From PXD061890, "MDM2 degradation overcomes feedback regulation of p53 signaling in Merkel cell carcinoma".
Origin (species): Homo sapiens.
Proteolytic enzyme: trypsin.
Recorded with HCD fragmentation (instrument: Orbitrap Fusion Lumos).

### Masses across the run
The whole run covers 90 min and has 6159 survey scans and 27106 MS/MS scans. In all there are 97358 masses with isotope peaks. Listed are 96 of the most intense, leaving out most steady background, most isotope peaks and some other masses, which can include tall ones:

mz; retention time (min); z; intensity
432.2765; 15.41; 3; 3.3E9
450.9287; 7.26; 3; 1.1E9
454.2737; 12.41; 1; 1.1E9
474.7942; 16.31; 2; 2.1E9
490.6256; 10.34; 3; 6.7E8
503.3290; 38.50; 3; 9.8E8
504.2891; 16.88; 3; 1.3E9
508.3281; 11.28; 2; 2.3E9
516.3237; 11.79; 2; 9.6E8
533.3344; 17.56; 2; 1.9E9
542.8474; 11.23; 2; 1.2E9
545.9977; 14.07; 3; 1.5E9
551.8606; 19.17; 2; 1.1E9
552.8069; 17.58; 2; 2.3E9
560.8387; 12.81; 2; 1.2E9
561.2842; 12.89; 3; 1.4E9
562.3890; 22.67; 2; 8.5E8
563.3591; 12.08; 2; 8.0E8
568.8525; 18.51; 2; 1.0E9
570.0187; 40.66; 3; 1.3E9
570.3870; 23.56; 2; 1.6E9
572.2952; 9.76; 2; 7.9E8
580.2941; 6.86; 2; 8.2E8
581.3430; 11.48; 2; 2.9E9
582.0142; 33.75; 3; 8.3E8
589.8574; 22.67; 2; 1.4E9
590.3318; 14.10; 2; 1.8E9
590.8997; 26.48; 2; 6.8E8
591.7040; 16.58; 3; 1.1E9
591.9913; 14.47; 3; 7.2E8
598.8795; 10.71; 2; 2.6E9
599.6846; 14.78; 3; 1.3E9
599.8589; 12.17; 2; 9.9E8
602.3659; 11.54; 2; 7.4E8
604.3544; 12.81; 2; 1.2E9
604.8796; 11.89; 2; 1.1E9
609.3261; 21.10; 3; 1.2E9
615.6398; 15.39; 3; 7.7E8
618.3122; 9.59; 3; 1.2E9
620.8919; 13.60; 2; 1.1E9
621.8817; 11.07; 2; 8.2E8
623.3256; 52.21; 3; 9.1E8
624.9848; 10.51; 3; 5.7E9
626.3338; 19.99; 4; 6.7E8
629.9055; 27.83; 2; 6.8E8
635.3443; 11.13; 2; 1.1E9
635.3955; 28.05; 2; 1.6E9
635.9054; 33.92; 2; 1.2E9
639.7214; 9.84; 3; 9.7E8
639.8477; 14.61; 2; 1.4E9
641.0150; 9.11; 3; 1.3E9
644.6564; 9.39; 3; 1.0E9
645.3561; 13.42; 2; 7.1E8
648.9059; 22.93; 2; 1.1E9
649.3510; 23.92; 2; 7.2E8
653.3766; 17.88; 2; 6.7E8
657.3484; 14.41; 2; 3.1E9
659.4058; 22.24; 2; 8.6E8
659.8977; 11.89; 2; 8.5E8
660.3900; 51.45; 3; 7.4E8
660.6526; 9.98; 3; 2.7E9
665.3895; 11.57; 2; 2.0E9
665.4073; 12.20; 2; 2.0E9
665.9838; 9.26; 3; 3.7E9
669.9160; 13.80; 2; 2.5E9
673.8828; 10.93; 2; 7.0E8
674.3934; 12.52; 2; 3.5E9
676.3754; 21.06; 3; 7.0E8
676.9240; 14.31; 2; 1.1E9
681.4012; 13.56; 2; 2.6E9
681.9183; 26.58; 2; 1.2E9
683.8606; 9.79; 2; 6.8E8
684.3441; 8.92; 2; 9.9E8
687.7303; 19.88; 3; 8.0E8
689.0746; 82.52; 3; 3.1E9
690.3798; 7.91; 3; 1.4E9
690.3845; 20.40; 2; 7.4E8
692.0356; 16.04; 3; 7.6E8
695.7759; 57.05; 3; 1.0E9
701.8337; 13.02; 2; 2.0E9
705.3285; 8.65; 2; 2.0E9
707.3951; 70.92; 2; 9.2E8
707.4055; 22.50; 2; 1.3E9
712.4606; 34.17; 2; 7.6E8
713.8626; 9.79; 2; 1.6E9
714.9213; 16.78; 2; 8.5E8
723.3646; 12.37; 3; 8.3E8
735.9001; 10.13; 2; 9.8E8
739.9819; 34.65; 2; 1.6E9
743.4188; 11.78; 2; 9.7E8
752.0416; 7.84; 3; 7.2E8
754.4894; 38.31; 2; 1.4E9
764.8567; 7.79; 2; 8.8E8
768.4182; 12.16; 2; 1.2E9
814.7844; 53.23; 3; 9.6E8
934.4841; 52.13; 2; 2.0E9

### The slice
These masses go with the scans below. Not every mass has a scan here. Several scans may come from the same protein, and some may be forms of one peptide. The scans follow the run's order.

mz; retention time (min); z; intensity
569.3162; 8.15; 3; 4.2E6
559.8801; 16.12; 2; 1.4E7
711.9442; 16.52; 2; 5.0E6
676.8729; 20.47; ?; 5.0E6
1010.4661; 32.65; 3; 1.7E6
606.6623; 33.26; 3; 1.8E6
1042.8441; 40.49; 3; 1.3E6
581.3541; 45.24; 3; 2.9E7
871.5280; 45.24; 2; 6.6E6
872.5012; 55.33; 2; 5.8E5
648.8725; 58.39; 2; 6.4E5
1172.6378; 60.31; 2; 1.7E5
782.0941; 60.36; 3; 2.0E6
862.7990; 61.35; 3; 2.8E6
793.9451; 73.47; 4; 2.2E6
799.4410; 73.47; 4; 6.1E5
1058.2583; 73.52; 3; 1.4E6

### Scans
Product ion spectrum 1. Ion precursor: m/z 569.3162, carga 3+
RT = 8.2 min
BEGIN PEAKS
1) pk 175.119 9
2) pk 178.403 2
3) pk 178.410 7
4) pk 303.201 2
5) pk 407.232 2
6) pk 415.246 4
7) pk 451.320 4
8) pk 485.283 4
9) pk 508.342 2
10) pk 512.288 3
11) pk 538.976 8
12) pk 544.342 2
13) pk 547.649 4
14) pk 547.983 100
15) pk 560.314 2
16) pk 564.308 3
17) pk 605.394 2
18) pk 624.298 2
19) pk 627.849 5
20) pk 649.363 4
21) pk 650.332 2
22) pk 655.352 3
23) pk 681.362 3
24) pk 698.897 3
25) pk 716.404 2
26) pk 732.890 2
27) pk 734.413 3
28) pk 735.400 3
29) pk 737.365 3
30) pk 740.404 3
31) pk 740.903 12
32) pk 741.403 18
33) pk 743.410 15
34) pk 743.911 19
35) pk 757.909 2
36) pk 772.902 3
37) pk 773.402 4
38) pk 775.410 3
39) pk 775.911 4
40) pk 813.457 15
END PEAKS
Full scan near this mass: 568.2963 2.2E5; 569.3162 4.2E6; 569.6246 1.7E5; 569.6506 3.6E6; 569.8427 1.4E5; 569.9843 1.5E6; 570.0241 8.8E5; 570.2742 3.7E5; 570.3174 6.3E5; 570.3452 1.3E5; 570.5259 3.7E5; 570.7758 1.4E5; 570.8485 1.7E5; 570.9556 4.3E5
Rank 1: [TMTpro]-M[Oxidation]GVERPGVTNVAR 99%
Assigned peaks:
BEGIN PEAKS
1) pk 175.119 9 [y1]
2) pk 178.403 2 [?]
3) pk 178.410 7 [?]
4) pk 303.201 2 [?]
5) pk 407.232 2 [y8(2+)]
6) pk 415.246 4 [?]
7) pk 451.320 4 [?]
8) pk 485.283 4 [y9(2+)]
9) pk 508.342 2 [?]
10) pk 512.288 3 [?]
11) pk 538.976 8 [?]
12) pk 544.342 2 [b3-CH4SO]
13) pk 547.649 4 [?]
14) pk 547.983 100 [precursor-CH4SO(3+)]
15) pk 560.314 2 [y5]
16) pk 564.308 3 [?]
17) pk 605.394 2 [?]
18) pk 624.298 2 [?]
19) pk 627.849 5 [y12(2+)]
20) pk 649.363 4 [?]
21) pk 650.332 2 [?]
22) pk 655.352 3 [?]
23) pk 681.362 3 [b10(2+)]
24) pk 698.897 3 [?]
25) pk 716.404 2 [y7]
26) pk 732.890 2 [?]
27) pk 734.413 3 [?]
28) pk 735.400 3 [?]
29) pk 737.365 3 [?]
30) pk 740.404 3 [?]
31) pk 740.903 12 [?]
32) pk 741.403 18 [?]
33) pk 743.410 15 [?]
34) pk 743.911 19 [?]
35) pk 757.909 2 [?]
36) pk 772.902 3 [?]
37) pk 773.402 4 [?]
38) pk 775.410 3 [?]
39) pk 775.911 4 [?]
40) pk 813.457 15 [y8]
END PEAKS

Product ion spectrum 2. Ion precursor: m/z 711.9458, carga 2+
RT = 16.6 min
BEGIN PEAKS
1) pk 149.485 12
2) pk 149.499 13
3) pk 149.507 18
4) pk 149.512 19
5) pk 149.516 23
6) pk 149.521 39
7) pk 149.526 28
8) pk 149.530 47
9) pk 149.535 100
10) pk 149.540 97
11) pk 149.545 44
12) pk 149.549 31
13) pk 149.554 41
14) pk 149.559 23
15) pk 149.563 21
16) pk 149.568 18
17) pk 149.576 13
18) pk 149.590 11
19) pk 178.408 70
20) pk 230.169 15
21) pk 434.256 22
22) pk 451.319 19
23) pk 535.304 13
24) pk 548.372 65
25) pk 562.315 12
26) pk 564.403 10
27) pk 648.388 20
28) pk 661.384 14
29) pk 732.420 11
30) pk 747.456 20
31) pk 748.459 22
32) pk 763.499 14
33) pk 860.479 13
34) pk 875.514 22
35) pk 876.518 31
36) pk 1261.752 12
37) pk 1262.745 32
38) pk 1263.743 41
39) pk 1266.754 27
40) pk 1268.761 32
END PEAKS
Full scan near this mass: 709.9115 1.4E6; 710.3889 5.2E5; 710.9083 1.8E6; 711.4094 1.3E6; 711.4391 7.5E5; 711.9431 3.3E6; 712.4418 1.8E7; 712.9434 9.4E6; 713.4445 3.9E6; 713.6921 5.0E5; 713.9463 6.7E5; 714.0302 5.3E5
Rank 1: [TMTpro]-ETIVQPK[TMTpro] 99%
Assigned peaks:
BEGIN PEAKS
1) pk 149.485 12 [?]
2) pk 149.499 13 [?]
3) pk 149.507 18 [?]
4) pk 149.512 19 [?]
5) pk 149.516 23 [?]
6) pk 149.521 39 [?]
7) pk 149.526 28 [?]
8) pk 149.530 47 [?]
9) pk 149.535 100 [?]
10) pk 149.540 97 [?]
11) pk 149.545 44 [?]
12) pk 149.549 31 [?]
13) pk 149.554 41 [?]
14) pk 149.559 23 [?]
15) pk 149.563 21 [?]
16) pk 149.568 18 [?]
17) pk 149.576 13 [?]
18) pk 149.590 11 [?]
19) pk 178.408 70 [?]
20) pk 230.169 15 [?]
21) pk 434.256 22 [b1]
22) pk 451.319 19 [y1]
23) pk 535.304 13 [b2]
24) pk 548.372 65 [y2]
25) pk 562.315 12 [?]
26) pk 564.403 10 [?]
27) pk 648.388 20 [b3]
28) pk 661.384 14 [?]
29) pk 732.420 11 [?]
30) pk 747.456 20 [b4]
31) pk 748.459 22 [?]
32) pk 763.499 14 [?]
33) pk 860.479 13 [?]
34) pk 875.514 22 [b5]
35) pk 876.518 31 [?]
36) pk 1261.752 12 [?]
37) pk 1262.745 32 [?]
38) pk 1263.743 41 [?]
39) pk 1266.754 27 [?]
40) pk 1268.761 32 [?]
END PEAKS
Likely co-fragmented peptide: [TMTpro]-EQVAQLK[TMTpro] [z=2] - b2 562.315, y2 564.403, b3 661.384, b4 732.420, y4 763.499, b5 860.479

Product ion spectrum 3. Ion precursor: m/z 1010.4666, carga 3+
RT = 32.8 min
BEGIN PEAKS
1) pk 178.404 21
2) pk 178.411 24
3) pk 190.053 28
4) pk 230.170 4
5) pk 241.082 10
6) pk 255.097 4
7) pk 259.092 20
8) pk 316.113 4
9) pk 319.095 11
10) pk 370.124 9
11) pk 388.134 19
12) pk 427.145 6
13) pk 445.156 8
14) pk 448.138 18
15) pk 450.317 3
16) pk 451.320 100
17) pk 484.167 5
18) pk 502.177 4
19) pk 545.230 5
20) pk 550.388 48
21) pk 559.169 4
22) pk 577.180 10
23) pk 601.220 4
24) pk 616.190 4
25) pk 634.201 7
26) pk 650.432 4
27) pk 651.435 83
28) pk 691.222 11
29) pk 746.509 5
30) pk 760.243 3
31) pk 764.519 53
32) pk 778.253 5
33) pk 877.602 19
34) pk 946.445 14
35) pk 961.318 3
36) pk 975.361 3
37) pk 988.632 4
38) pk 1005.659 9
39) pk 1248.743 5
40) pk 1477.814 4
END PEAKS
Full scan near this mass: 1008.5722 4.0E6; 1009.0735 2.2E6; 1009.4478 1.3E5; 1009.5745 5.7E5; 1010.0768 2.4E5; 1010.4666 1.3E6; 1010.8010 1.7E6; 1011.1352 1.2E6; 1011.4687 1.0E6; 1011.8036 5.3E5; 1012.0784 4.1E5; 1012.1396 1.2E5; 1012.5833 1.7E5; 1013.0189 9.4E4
Rank 1: [Acetyl]-M[Oxidation]EEEGGSSGGAAGTSADGGDGGEQLLTVK[TMTpro] 99%
Assigned peaks:
BEGIN PEAKS
1) pk 178.404 21 [?]
2) pk 178.411 24 [?]
3) pk 190.053 28 [b1]
4) pk 230.170 4 [?]
5) pk 241.082 10 [int. EE-H2O]
6) pk 255.097 4 [b2-CH4SO]
7) pk 259.092 20 [int. EE]
8) pk 316.113 4 [int. EEG]
9) pk 319.095 11 [b2]
10) pk 370.124 9 [int. EEE-H2O]
11) pk 388.134 19 [int. EEE]
12) pk 427.145 6 [?]
13) pk 445.156 8 [int. EEEG]
14) pk 448.138 18 [b3]
15) pk 450.317 3 [?]
16) pk 451.320 100 [y1]
17) pk 484.167 5 [?]
18) pk 502.177 4 [?]
19) pk 545.230 5 [?]
20) pk 550.388 48 [y2]
21) pk 559.169 4 [b4-H2O]
22) pk 577.180 10 [b4]
23) pk 601.220 4 [?]
24) pk 616.190 4 [b5-H2O]
25) pk 634.201 7 [b5]
26) pk 650.432 4 [?]
27) pk 651.435 83 [y3]
28) pk 691.222 11 [b6]
29) pk 746.509 5 [y4-H2O]
30) pk 760.243 3 [b7-H2O]
31) pk 764.519 53 [y4]
32) pk 778.253 5 [b7]
33) pk 877.602 19 [y5]
34) pk 946.445 14 [?]
35) pk 961.318 3 [b10-H2O]
36) pk 975.361 3 [?]
37) pk 988.632 4 [y6-NH3]
38) pk 1005.659 9 [y6]
39) pk 1248.743 5 [y9]
40) pk 1477.814 4 [y12]
END PEAKS

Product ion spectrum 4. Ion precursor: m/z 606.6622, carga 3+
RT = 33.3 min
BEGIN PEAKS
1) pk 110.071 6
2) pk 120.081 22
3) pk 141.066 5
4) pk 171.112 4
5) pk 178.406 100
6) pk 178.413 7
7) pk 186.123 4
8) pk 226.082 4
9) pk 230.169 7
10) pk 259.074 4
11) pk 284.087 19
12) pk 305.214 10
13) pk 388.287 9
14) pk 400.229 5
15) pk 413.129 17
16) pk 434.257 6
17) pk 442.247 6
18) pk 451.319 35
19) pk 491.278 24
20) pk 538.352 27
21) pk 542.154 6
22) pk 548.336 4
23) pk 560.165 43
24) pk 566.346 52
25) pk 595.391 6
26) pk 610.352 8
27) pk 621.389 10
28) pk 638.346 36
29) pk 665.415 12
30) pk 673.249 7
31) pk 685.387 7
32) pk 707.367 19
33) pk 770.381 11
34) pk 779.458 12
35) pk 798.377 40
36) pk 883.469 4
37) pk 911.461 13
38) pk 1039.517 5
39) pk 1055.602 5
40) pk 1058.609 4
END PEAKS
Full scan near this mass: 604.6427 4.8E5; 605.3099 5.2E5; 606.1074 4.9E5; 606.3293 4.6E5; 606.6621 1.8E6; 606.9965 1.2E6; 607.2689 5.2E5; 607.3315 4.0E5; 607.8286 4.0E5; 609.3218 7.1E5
Rank 1: [TMTpro]-EGFC[Carbamidomethyl]LQNVDK[TMTpro] 99%
Assigned peaks:
BEGIN PEAKS
1) pk 110.071 6 [?]
2) pk 120.081 22 [Imm-F]
3) pk 141.066 5 [?]
4) pk 171.112 4 [?]
5) pk 178.406 100 [?]
6) pk 178.413 7 [?]
7) pk 186.123 4 [?]
8) pk 226.082 4 [?]
9) pk 230.169 7 [?]
10) pk 259.074 4 [?]
11) pk 284.087 19 [?]
12) pk 305.214 10 [whole tag]
13) pk 388.287 9 [?]
14) pk 400.229 5 [?]
15) pk 413.129 17 [?]
16) pk 434.257 6 [b1]
17) pk 442.247 6 [?]
18) pk 451.319 35 [y1]
19) pk 491.278 24 [b2]
20) pk 538.352 27 [?]
21) pk 542.154 6 [?]
22) pk 548.336 4 [y2-H2O]
23) pk 560.165 43 [?]
24) pk 566.346 52 [y2]
25) pk 595.391 6 [?]
26) pk 610.352 8 [a3]
27) pk 621.389 10 [?]
28) pk 638.346 36 [b3]
29) pk 665.415 12 [y3]
30) pk 673.249 7 [?]
31) pk 685.387 7 [?]
32) pk 707.367 19 [?]
33) pk 770.381 11 [a4]
34) pk 779.458 12 [y4]
35) pk 798.377 40 [b4]
36) pk 883.469 4 [a5]
37) pk 911.461 13 [b5]
38) pk 1039.517 5 [b6]
39) pk 1055.602 5 [?]
40) pk 1058.609 4 [?]
END PEAKS

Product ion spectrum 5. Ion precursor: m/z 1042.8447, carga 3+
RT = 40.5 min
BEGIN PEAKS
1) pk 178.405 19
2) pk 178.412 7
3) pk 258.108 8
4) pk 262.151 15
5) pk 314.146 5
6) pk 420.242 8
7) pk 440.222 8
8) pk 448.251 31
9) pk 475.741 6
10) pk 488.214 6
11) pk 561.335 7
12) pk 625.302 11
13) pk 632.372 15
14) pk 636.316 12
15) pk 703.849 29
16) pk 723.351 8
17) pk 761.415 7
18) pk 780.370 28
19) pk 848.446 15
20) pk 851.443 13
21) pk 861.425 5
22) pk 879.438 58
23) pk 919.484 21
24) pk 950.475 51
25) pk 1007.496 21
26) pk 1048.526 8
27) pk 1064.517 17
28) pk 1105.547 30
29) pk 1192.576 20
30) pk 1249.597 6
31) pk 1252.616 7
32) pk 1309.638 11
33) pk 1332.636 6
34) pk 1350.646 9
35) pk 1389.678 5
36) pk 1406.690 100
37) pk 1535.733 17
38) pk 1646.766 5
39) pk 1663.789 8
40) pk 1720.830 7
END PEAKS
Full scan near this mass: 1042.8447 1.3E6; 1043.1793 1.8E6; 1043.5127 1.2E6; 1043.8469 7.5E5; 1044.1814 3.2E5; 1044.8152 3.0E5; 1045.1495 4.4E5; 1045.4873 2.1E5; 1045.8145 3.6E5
Rank 1: [TMTpro]-DSESGVAGGQGTLQEPGFGEASEAISVSR 99%
Assigned peaks:
BEGIN PEAKS
1) pk 178.405 19 [?]
2) pk 178.412 7 [?]
3) pk 258.108 8 [int. QE]
4) pk 262.151 15 [y2]
5) pk 314.146 5 [int. AGGQ]
6) pk 420.242 8 [b1]
7) pk 440.222 8 [?]
8) pk 448.251 31 [y4]
9) pk 475.741 6 [?]
10) pk 488.214 6 [int. PGFGE]
11) pk 561.335 7 [y5]
12) pk 625.302 11 [?]
13) pk 632.372 15 [y6]
14) pk 636.316 12 [b3]
15) pk 703.849 29 [y14(2+)]
16) pk 723.351 8 [b4]
17) pk 761.415 7 [y7]
18) pk 780.370 28 [b5]
19) pk 848.446 15 [y8]
20) pk 851.443 13 [a6]
21) pk 861.425 5 [b6-H2O]
22) pk 879.438 58 [b6]
23) pk 919.484 21 [y9]
24) pk 950.475 51 [b7]
25) pk 1007.496 21 [b8]
26) pk 1048.526 8 [y10]
27) pk 1064.517 17 [b9]
28) pk 1105.547 30 [y11]
29) pk 1192.576 20 [b10]
30) pk 1249.597 6 [b11]
31) pk 1252.616 7 [y12]
32) pk 1309.638 11 [y13]
33) pk 1332.636 6 [b12-H2O]
34) pk 1350.646 9 [b12]
35) pk 1389.678 5 [?]
36) pk 1406.690 100 [y14]
37) pk 1535.733 17 [y15]
38) pk 1646.766 5 [y16-NH3]
39) pk 1663.789 8 [y16]
40) pk 1720.830 7 [b15]
END PEAKS

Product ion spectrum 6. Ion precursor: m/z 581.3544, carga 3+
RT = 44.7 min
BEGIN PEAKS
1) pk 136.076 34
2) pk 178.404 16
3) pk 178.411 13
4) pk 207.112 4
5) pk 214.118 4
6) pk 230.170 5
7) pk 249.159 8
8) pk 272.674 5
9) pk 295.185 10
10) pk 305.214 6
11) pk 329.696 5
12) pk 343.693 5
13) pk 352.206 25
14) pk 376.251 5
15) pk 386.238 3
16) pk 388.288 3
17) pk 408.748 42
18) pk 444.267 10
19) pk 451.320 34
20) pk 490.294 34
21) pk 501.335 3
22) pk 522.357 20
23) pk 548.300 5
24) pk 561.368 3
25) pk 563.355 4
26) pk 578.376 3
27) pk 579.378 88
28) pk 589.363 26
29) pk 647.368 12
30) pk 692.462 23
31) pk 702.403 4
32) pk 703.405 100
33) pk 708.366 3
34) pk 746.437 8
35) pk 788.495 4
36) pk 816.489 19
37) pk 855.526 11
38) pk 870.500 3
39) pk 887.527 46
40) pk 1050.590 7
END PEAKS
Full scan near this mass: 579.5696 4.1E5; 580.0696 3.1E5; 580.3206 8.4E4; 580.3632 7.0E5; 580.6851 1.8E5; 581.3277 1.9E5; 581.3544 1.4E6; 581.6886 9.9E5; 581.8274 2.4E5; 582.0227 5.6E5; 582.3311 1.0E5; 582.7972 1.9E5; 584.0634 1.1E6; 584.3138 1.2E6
Rank 1: [TMTpro]-ANVNLAYLGAK[TMTpro] 99%
Assigned peaks:
BEGIN PEAKS
1) pk 136.076 34 [Imm-Y]
2) pk 178.404 16 [?]
3) pk 178.411 13 [?]
4) pk 207.112 4 [?]
5) pk 214.118 4 [int. NV]
6) pk 230.170 5 [?]
7) pk 249.159 8 [?]
8) pk 272.674 5 [?]
9) pk 295.185 10 [?]
10) pk 305.214 6 [whole tag]
11) pk 329.696 5 [?]
12) pk 343.693 5 [?]
13) pk 352.206 25 [?]
14) pk 376.251 5 [b1]
15) pk 386.238 3 [?]
16) pk 388.288 3 [?]
17) pk 408.748 42 [?]
18) pk 444.267 10 [?]
19) pk 451.320 34 [y1]
20) pk 490.294 34 [b2]
21) pk 501.335 3 [?]
22) pk 522.357 20 [y2]
23) pk 548.300 5 [?]
24) pk 561.368 3 [a3]
25) pk 563.355 4 [?]
26) pk 578.376 3 [?]
27) pk 579.378 88 [y3]
28) pk 589.363 26 [b3]
29) pk 647.368 12 [?]
30) pk 692.462 23 [y4]
31) pk 702.403 4 [?]
32) pk 703.405 100 [b4]
33) pk 708.366 3 [?]
34) pk 746.437 8 [?]
35) pk 788.495 4 [a5]
36) pk 816.489 19 [b5]
37) pk 855.526 11 [y5]
38) pk 870.500 3 [b6-NH3]
39) pk 887.527 46 [b6]
40) pk 1050.590 7 [b7]
END PEAKS

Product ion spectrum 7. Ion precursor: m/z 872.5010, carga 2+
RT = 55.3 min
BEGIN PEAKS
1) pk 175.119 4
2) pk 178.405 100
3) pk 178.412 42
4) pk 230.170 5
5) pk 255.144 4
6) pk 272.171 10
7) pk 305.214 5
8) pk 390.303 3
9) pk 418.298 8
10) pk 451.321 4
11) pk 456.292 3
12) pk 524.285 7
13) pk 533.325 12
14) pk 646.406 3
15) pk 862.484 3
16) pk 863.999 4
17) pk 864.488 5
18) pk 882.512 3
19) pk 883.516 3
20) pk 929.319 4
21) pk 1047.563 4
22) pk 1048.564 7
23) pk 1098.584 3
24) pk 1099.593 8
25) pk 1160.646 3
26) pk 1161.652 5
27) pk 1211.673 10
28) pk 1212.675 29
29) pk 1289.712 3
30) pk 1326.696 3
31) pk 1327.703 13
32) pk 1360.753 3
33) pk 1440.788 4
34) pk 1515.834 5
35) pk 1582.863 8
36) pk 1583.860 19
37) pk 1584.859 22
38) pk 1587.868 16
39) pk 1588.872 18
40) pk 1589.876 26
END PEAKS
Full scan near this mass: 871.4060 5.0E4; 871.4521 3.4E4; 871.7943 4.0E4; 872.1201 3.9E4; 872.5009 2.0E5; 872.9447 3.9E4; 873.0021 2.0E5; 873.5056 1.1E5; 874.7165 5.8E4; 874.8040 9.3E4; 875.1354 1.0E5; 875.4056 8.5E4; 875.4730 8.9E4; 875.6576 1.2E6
Rank 1: [TMTpro]-LDLSENAIQAIPR 99%
Assigned peaks:
BEGIN PEAKS
1) pk 175.119 4 [y1]
2) pk 178.405 100 [?]
3) pk 178.412 42 [?]
4) pk 230.170 5 [?]
5) pk 255.144 4 [y2-NH3]
6) pk 272.171 10 [y2]
7) pk 305.214 5 [whole tag]
8) pk 390.303 3 [a1]
9) pk 418.298 8 [b1]
10) pk 451.321 4 [?]
11) pk 456.292 3 [y4]
12) pk 524.285 7 [?]
13) pk 533.325 12 [b2]
14) pk 646.406 3 [b3]
15) pk 862.484 3 [b5]
16) pk 863.999 4 [?]
17) pk 864.488 5 [?]
18) pk 882.512 3 [y8]
19) pk 883.516 3 [y8 iso1]
20) pk 929.319 4 [?]
21) pk 1047.563 4 [b7]
22) pk 1048.564 7 [?]
23) pk 1098.584 3 [y10]
24) pk 1099.593 8 [?]
25) pk 1160.646 3 [b8]
26) pk 1161.652 5 [?]
27) pk 1211.673 10 [y11]
28) pk 1212.675 29 [?]
29) pk 1289.712 3 [?]
30) pk 1326.696 3 [y12]
31) pk 1327.703 13 [?]
32) pk 1360.753 3 [?]
33) pk 1440.788 4 [?]
34) pk 1515.834 5 [?]
35) pk 1582.863 8 [?]
36) pk 1583.860 19 [?]
37) pk 1584.859 22 [?]
38) pk 1587.868 16 [?]
39) pk 1588.872 18 [?]
40) pk 1589.876 26 [?]
END PEAKS

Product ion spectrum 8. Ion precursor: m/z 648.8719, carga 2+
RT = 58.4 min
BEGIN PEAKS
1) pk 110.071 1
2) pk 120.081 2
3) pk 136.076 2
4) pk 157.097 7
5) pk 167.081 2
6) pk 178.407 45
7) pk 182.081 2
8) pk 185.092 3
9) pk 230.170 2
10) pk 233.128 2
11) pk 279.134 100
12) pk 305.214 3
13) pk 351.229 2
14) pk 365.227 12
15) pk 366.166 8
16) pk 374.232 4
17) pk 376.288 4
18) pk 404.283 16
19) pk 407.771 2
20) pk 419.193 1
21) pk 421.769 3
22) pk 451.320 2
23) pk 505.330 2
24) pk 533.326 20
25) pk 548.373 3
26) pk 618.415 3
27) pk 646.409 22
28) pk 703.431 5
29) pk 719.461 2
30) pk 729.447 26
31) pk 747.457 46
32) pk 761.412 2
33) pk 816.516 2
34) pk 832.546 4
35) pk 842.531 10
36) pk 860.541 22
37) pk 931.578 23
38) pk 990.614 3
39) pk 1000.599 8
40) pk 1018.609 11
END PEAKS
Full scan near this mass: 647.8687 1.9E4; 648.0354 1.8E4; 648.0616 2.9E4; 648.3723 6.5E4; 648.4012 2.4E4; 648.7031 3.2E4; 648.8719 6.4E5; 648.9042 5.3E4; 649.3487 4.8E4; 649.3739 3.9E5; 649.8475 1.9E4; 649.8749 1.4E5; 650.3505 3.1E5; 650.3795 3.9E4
Rank 1: [TMTpro]-VELTLASPY 99%
Assigned peaks:
BEGIN PEAKS
1) pk 110.071 1 [?]
2) pk 120.081 2 [?]
3) pk 136.076 2 [Imm-Y]
4) pk 157.097 7 [int. SP-CO]
5) pk 167.081 2 [int. SP-H2O]
6) pk 178.407 45 [?]
7) pk 182.081 2 [y1]
8) pk 185.092 3 [int. SP]
9) pk 230.170 2 [?]
10) pk 233.128 2 [?]
11) pk 279.134 100 [y2]
12) pk 305.214 3 [whole tag]
13) pk 351.229 2 [?]
14) pk 365.227 12 [?]
15) pk 366.166 8 [y3]
16) pk 374.232 4 [?]
17) pk 376.288 4 [a1]
18) pk 404.283 16 [b1]
19) pk 407.771 2 [?]
20) pk 419.193 1 [y4-H2O]
21) pk 421.769 3 [?]
22) pk 451.320 2 [?]
23) pk 505.330 2 [a2]
24) pk 533.326 20 [b2]
25) pk 548.373 3 [?]
26) pk 618.415 3 [a3]
27) pk 646.409 22 [b3]
28) pk 703.431 5 [?]
29) pk 719.461 2 [a4]
30) pk 729.447 26 [b4-H2O]
31) pk 747.457 46 [b4]
32) pk 761.412 2 [?]
33) pk 816.516 2 [?]
34) pk 832.546 4 [a5]
35) pk 842.531 10 [b5-H2O]
36) pk 860.541 22 [b5]
37) pk 931.578 23 [b6]
38) pk 990.614 3 [a7]
39) pk 1000.599 8 [b7-H2O]
40) pk 1018.609 11 [b7]
END PEAKS

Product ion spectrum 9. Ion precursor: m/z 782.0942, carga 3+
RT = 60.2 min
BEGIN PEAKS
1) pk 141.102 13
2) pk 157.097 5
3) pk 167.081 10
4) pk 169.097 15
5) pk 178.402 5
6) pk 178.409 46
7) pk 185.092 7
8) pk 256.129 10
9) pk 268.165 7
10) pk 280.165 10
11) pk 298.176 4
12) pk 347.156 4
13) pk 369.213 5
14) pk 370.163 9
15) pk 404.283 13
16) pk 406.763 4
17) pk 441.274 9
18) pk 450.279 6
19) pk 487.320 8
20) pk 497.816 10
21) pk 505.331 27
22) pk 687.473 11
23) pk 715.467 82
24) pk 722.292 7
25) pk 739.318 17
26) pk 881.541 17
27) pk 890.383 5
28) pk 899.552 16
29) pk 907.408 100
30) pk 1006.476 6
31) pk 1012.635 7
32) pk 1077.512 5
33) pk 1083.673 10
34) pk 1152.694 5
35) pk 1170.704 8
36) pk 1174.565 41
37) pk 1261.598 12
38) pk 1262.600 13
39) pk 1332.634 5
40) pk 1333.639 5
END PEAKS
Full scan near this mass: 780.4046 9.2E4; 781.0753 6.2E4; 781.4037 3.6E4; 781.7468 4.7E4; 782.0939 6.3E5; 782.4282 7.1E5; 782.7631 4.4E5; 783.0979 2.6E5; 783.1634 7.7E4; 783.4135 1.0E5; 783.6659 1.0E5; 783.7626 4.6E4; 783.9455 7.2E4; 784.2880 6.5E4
Rank 1: [TMTpro]-VTPLPSLASPAVPAPGYC[Carbamidomethyl]SR 99%
Assigned peaks:
BEGIN PEAKS
1) pk 141.102 13 [int. PA-CO]
2) pk 157.097 5 [int. PS-CO]
3) pk 167.081 10 [int. PS-H2O]
4) pk 169.097 15 [int. PA]
5) pk 178.402 5 [?]
6) pk 178.409 46 [?]
7) pk 185.092 7 [int. PS]
8) pk 256.129 10 [int. ASP]
9) pk 268.165 7 [int. PAV]
10) pk 280.165 10 [int. LPS-H2O]
11) pk 298.176 4 [int. LPS]
12) pk 347.156 4 [?]
13) pk 369.213 5 [int. PSLA]
14) pk 370.163 9 [y6(2+)]
15) pk 404.283 13 [b1]
16) pk 406.763 4 [?]
17) pk 441.274 9 [?]
18) pk 450.279 6 [?]
19) pk 487.320 8 [b2-H2O]
20) pk 497.816 10 [?]
21) pk 505.331 27 [b2]
22) pk 687.473 11 [a4]
23) pk 715.467 82 [b4]
24) pk 722.292 7 [y6-NH3]
25) pk 739.318 17 [y6]
26) pk 881.541 17 [b6-H2O]
27) pk 890.383 5 [y8-NH3]
28) pk 899.552 16 [b6]
29) pk 907.408 100 [y8]
30) pk 1006.476 6 [y9]
31) pk 1012.635 7 [b7]
32) pk 1077.512 5 [y10]
33) pk 1083.673 10 [b8]
34) pk 1152.694 5 [b9-H2O]
35) pk 1170.704 8 [b9]
36) pk 1174.565 41 [y11]
37) pk 1261.598 12 [y12]
38) pk 1262.600 13 [y12 iso1]
39) pk 1332.634 5 [y13]
40) pk 1333.639 5 [y13 iso1]
END PEAKS

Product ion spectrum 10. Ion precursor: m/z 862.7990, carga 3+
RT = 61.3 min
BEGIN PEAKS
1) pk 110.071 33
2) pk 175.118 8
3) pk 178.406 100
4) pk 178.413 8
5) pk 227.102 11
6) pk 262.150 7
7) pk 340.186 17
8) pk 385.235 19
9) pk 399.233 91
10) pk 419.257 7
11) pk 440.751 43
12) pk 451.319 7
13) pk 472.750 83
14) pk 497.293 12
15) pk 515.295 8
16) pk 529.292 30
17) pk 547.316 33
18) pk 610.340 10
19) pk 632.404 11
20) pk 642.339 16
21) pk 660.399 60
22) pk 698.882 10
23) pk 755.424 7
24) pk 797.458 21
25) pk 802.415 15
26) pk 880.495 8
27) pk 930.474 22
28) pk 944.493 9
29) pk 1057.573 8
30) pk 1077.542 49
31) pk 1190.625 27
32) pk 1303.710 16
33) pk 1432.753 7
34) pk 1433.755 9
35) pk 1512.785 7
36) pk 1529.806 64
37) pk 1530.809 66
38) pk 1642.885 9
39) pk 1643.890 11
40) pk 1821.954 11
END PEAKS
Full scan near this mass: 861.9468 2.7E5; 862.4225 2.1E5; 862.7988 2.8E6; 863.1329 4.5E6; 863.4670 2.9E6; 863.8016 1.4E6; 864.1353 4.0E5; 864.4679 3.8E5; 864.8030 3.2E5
Rank 1: [TMTpro]-NQLHM[Oxidation]LPELLFQNNQALSR 99%
Assigned peaks:
BEGIN PEAKS
1) pk 110.071 33 [Imm-H]
2) pk 175.118 8 [y1]
3) pk 178.406 100 [?]
4) pk 178.413 8 [?]
5) pk 227.102 11 [int. PE]
6) pk 262.150 7 [y2]
7) pk 340.186 17 [int. LPE]
8) pk 385.235 19 [?]
9) pk 399.233 91 [b4(2+)]
10) pk 419.257 7 [b1]
11) pk 440.751 43 [?]
12) pk 451.319 7 [?]
13) pk 472.750 83 [b5(2+)]
14) pk 497.293 12 [?]
15) pk 515.295 8 [?]
16) pk 529.292 30 [b6(2+)]
17) pk 547.316 33 [b2]
18) pk 610.340 10 [?]
19) pk 632.404 11 [a3]
20) pk 642.339 16 [b8(2+)]
21) pk 660.399 60 [b3]
22) pk 698.882 10 [b9(2+)]
23) pk 755.424 7 [b10(2+)]
24) pk 797.458 21 [b4]
25) pk 802.415 15 [y7]
26) pk 880.495 8 [b5-CH4SO]
27) pk 930.474 22 [y8]
28) pk 944.493 9 [b5]
29) pk 1057.573 8 [b6]
30) pk 1077.542 49 [y9]
31) pk 1190.625 27 [y10]
32) pk 1303.710 16 [y11]
33) pk 1432.753 7 [y12]
34) pk 1433.755 9 [y12 iso1]
35) pk 1512.785 7 [y13-NH3]
36) pk 1529.806 64 [y13]
37) pk 1530.809 66 [y13 iso1]
38) pk 1642.885 9 [y14]
39) pk 1643.890 11 [y14 iso1]
40) pk 1821.954 11 [?]
END PEAKS

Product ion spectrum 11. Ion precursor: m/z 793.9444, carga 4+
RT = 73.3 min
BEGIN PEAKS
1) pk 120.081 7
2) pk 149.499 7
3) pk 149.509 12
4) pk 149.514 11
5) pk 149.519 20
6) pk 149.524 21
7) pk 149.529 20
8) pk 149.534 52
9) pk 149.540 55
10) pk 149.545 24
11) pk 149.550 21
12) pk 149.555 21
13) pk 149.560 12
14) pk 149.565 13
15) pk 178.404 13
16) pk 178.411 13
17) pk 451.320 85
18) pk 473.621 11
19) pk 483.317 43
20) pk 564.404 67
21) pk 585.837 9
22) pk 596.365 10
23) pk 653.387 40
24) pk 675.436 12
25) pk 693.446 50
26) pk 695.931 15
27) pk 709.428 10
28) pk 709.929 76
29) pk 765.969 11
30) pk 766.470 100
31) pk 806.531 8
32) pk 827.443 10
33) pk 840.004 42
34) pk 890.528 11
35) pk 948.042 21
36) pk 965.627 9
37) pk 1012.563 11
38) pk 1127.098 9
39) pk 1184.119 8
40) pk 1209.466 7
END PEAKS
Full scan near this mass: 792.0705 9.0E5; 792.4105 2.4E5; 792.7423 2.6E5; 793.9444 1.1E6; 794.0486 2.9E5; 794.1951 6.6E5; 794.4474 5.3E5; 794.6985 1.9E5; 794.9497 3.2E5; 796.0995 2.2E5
Rank 1: [TMTpro]-DLK[TMTpro]PENLLFTDENDNLEIK[TMTpro] 99%
Assigned peaks:
BEGIN PEAKS
1) pk 120.081 7 [Imm-F]
2) pk 149.499 7 [?]
3) pk 149.509 12 [?]
4) pk 149.514 11 [?]
5) pk 149.519 20 [?]
6) pk 149.524 21 [?]
7) pk 149.529 20 [?]
8) pk 149.534 52 [?]
9) pk 149.540 55 [?]
10) pk 149.545 24 [?]
11) pk 149.550 21 [?]
12) pk 149.555 21 [?]
13) pk 149.560 12 [?]
14) pk 149.565 13 [?]
15) pk 178.404 13 [?]
16) pk 178.411 13 [?]
17) pk 451.320 85 [y1]
18) pk 473.621 11 [?]
19) pk 483.317 43 [b3(2+)]
20) pk 564.404 67 [y2]
21) pk 585.837 9 [?]
22) pk 596.365 10 [b5(2+)]
23) pk 653.387 40 [b6(2+)]
24) pk 675.436 12 [y3-H2O]
25) pk 693.446 50 [y3]
26) pk 695.931 15 [?]
27) pk 709.428 10 [?]
28) pk 709.929 76 [b7(2+)]
29) pk 765.969 11 [?]
30) pk 766.470 100 [b8(2+)]
31) pk 806.531 8 [y4]
32) pk 827.443 10 [?]
33) pk 840.004 42 [b9(2+)]
34) pk 890.528 11 [b10(2+)]
35) pk 948.042 21 [b11(2+)]
36) pk 965.627 9 [b3]
37) pk 1012.563 11 [b12(2+)]
38) pk 1127.098 9 [b14(2+)]
39) pk 1184.119 8 [b15(2+)]
40) pk 1209.466 7 [?]
END PEAKS

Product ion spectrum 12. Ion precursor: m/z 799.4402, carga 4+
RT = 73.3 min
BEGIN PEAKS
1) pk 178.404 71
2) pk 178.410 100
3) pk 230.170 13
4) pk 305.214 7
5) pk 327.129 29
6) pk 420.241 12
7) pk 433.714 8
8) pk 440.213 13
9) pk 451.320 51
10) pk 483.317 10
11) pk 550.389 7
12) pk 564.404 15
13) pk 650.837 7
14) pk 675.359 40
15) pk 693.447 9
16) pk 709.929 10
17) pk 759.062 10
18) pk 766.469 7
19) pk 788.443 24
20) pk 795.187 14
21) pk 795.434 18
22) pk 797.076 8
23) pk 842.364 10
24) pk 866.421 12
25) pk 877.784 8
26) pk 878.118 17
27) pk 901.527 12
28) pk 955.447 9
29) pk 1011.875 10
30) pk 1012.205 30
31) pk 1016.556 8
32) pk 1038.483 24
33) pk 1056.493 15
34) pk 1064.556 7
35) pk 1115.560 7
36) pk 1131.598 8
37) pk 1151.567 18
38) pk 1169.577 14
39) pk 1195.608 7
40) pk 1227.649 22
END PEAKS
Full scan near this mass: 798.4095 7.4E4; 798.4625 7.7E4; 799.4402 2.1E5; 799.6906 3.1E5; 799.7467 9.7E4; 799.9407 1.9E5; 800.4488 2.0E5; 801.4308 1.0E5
Rank 1: [TMTpro]-DLK[TMTpro]PENLLFTDENDNLEIK[TMTpro] and a sodium ion in place of a proton (+21.982 Da), position not fixed by the fragments 40% / something unlisted 60%
Assigned peaks:
BEGIN PEAKS
1) pk 178.404 71 [?]
2) pk 178.410 100 [?]
3) pk 230.170 13 [?]
4) pk 305.214 7 [whole tag]
5) pk 327.129 29 [?]
6) pk 420.241 12 [b1]
7) pk 433.714 8 [?]
8) pk 440.213 13 [?]
9) pk 451.320 51 [y1]
10) pk 483.317 10 [b3(2+)]
11) pk 550.389 7 [?]
12) pk 564.404 15 [y2]
13) pk 650.837 7 [y8(2+)]
14) pk 675.359 40 [?]
15) pk 693.447 9 [y3]
16) pk 709.929 10 [b7(2+)]
17) pk 759.062 10 [?]
18) pk 766.469 7 [b8(2+)]
19) pk 788.443 24 [?]
20) pk 795.187 14 [precursor-NH3(4+)]
21) pk 795.434 18 [precursor-NH3(4+) iso1]
22) pk 797.076 8 [?]
23) pk 842.364 10 [?]
24) pk 866.421 12 [?]
25) pk 877.784 8 [?]
26) pk 878.118 17 [?]
27) pk 901.527 12 [?]
28) pk 955.447 9 [?]
29) pk 1011.875 10 [?]
30) pk 1012.205 30 [?]
31) pk 1016.556 8 [?]
32) pk 1038.483 24 [?]
33) pk 1056.493 15 [?]
34) pk 1064.556 7 [?]
35) pk 1115.560 7 [y16(2+)]
36) pk 1131.598 8 [?]
37) pk 1151.567 18 [?]
38) pk 1169.577 14 [?]
39) pk 1195.608 7 [?]
40) pk 1227.649 22 [?]
END PEAKS

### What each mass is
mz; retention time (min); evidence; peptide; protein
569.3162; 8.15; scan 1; [TMTpro]-M[Oxidation]GVERPGVTNVAR; RPS6KA5
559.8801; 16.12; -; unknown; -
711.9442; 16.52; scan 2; [TMTpro]-ETIVQPK[TMTpro]; SYTL2 (or a close relative)
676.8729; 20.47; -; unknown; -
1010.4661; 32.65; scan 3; [Acetyl]-M[Oxidation]EEEGGSSGGAAGTSADGGDGGEQLLTVK[TMTpro]; RPS6KA5
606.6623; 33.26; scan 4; [TMTpro]-EGFC[Carbamidomethyl]LQNVDK[TMTpro]; RPS6KA5
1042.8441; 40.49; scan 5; [TMTpro]-DSESGVAGGQGTLQEPGFGEASEAISVSR; SYTL2 (or a close relative)
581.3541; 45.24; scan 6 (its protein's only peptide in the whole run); [TMTpro]-ANVNLAYLGAK[TMTpro]; RBM24 (or a close relative) (rests on one peptide)
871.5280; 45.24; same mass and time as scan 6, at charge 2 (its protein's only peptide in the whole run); [TMTpro]-ANVNLAYLGAK[TMTpro]; RBM24 (or a close relative) (rests on one peptide)
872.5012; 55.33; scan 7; [TMTpro]-LDLSENAIQAIPR; SLIT1
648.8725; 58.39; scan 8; [TMTpro]-VELTLASPY; SYTL2 (or a close relative)
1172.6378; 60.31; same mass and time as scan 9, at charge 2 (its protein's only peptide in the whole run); [TMTpro]-VTPLPSLASPAVPAPGYC[Carbamidomethyl]SR; HJURP (rests on one peptide)
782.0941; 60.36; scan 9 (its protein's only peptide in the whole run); [TMTpro]-VTPLPSLASPAVPAPGYC[Carbamidomethyl]SR; HJURP (rests on one peptide)
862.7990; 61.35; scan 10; [TMTpro]-NQLHM[Oxidation]LPELLFQNNQALSR; SLIT1
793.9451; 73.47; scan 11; [TMTpro]-DLK[TMTpro]PENLLFTDENDNLEIK[TMTpro]; RPS6KA5
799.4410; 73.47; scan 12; [TMTpro]-DLK[TMTpro]PENLLFTDENDNLEIK[TMTpro] with a sodium ion in place of a proton (+21.982 Da); the site is not settled (only a guess); RPS6KA5, if the peptide is right
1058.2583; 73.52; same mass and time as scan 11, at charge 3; [TMTpro]-DLK[TMTpro]PENLLFTDENDNLEIK[TMTpro]; RPS6KA5

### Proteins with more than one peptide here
- Scans 1, 3, 4 and 11: 4 peptides of Ribosomal protein S6 kinase alpha-5 (RPS6KA5, O75582). These scans cover residues 1-29, 398-410, 544-562 and 728-737 of its 802 residues. Scan 12 may belong here too.
- Scans 2, 5 and 8: 3 peptides of Isoform 5 of Synaptotagmin-like protein 2 (SYTL2, Q9HCH5-7). These scans cover residues 518-524, 719-747 and 767-775 of its 1256 residues. Each could also come from a close relative.
- Scans 7 and 10: 2 peptides of Slit homolog 1 protein (SLIT1, O75093). These scans cover residues 119-150 of its 1534 residues.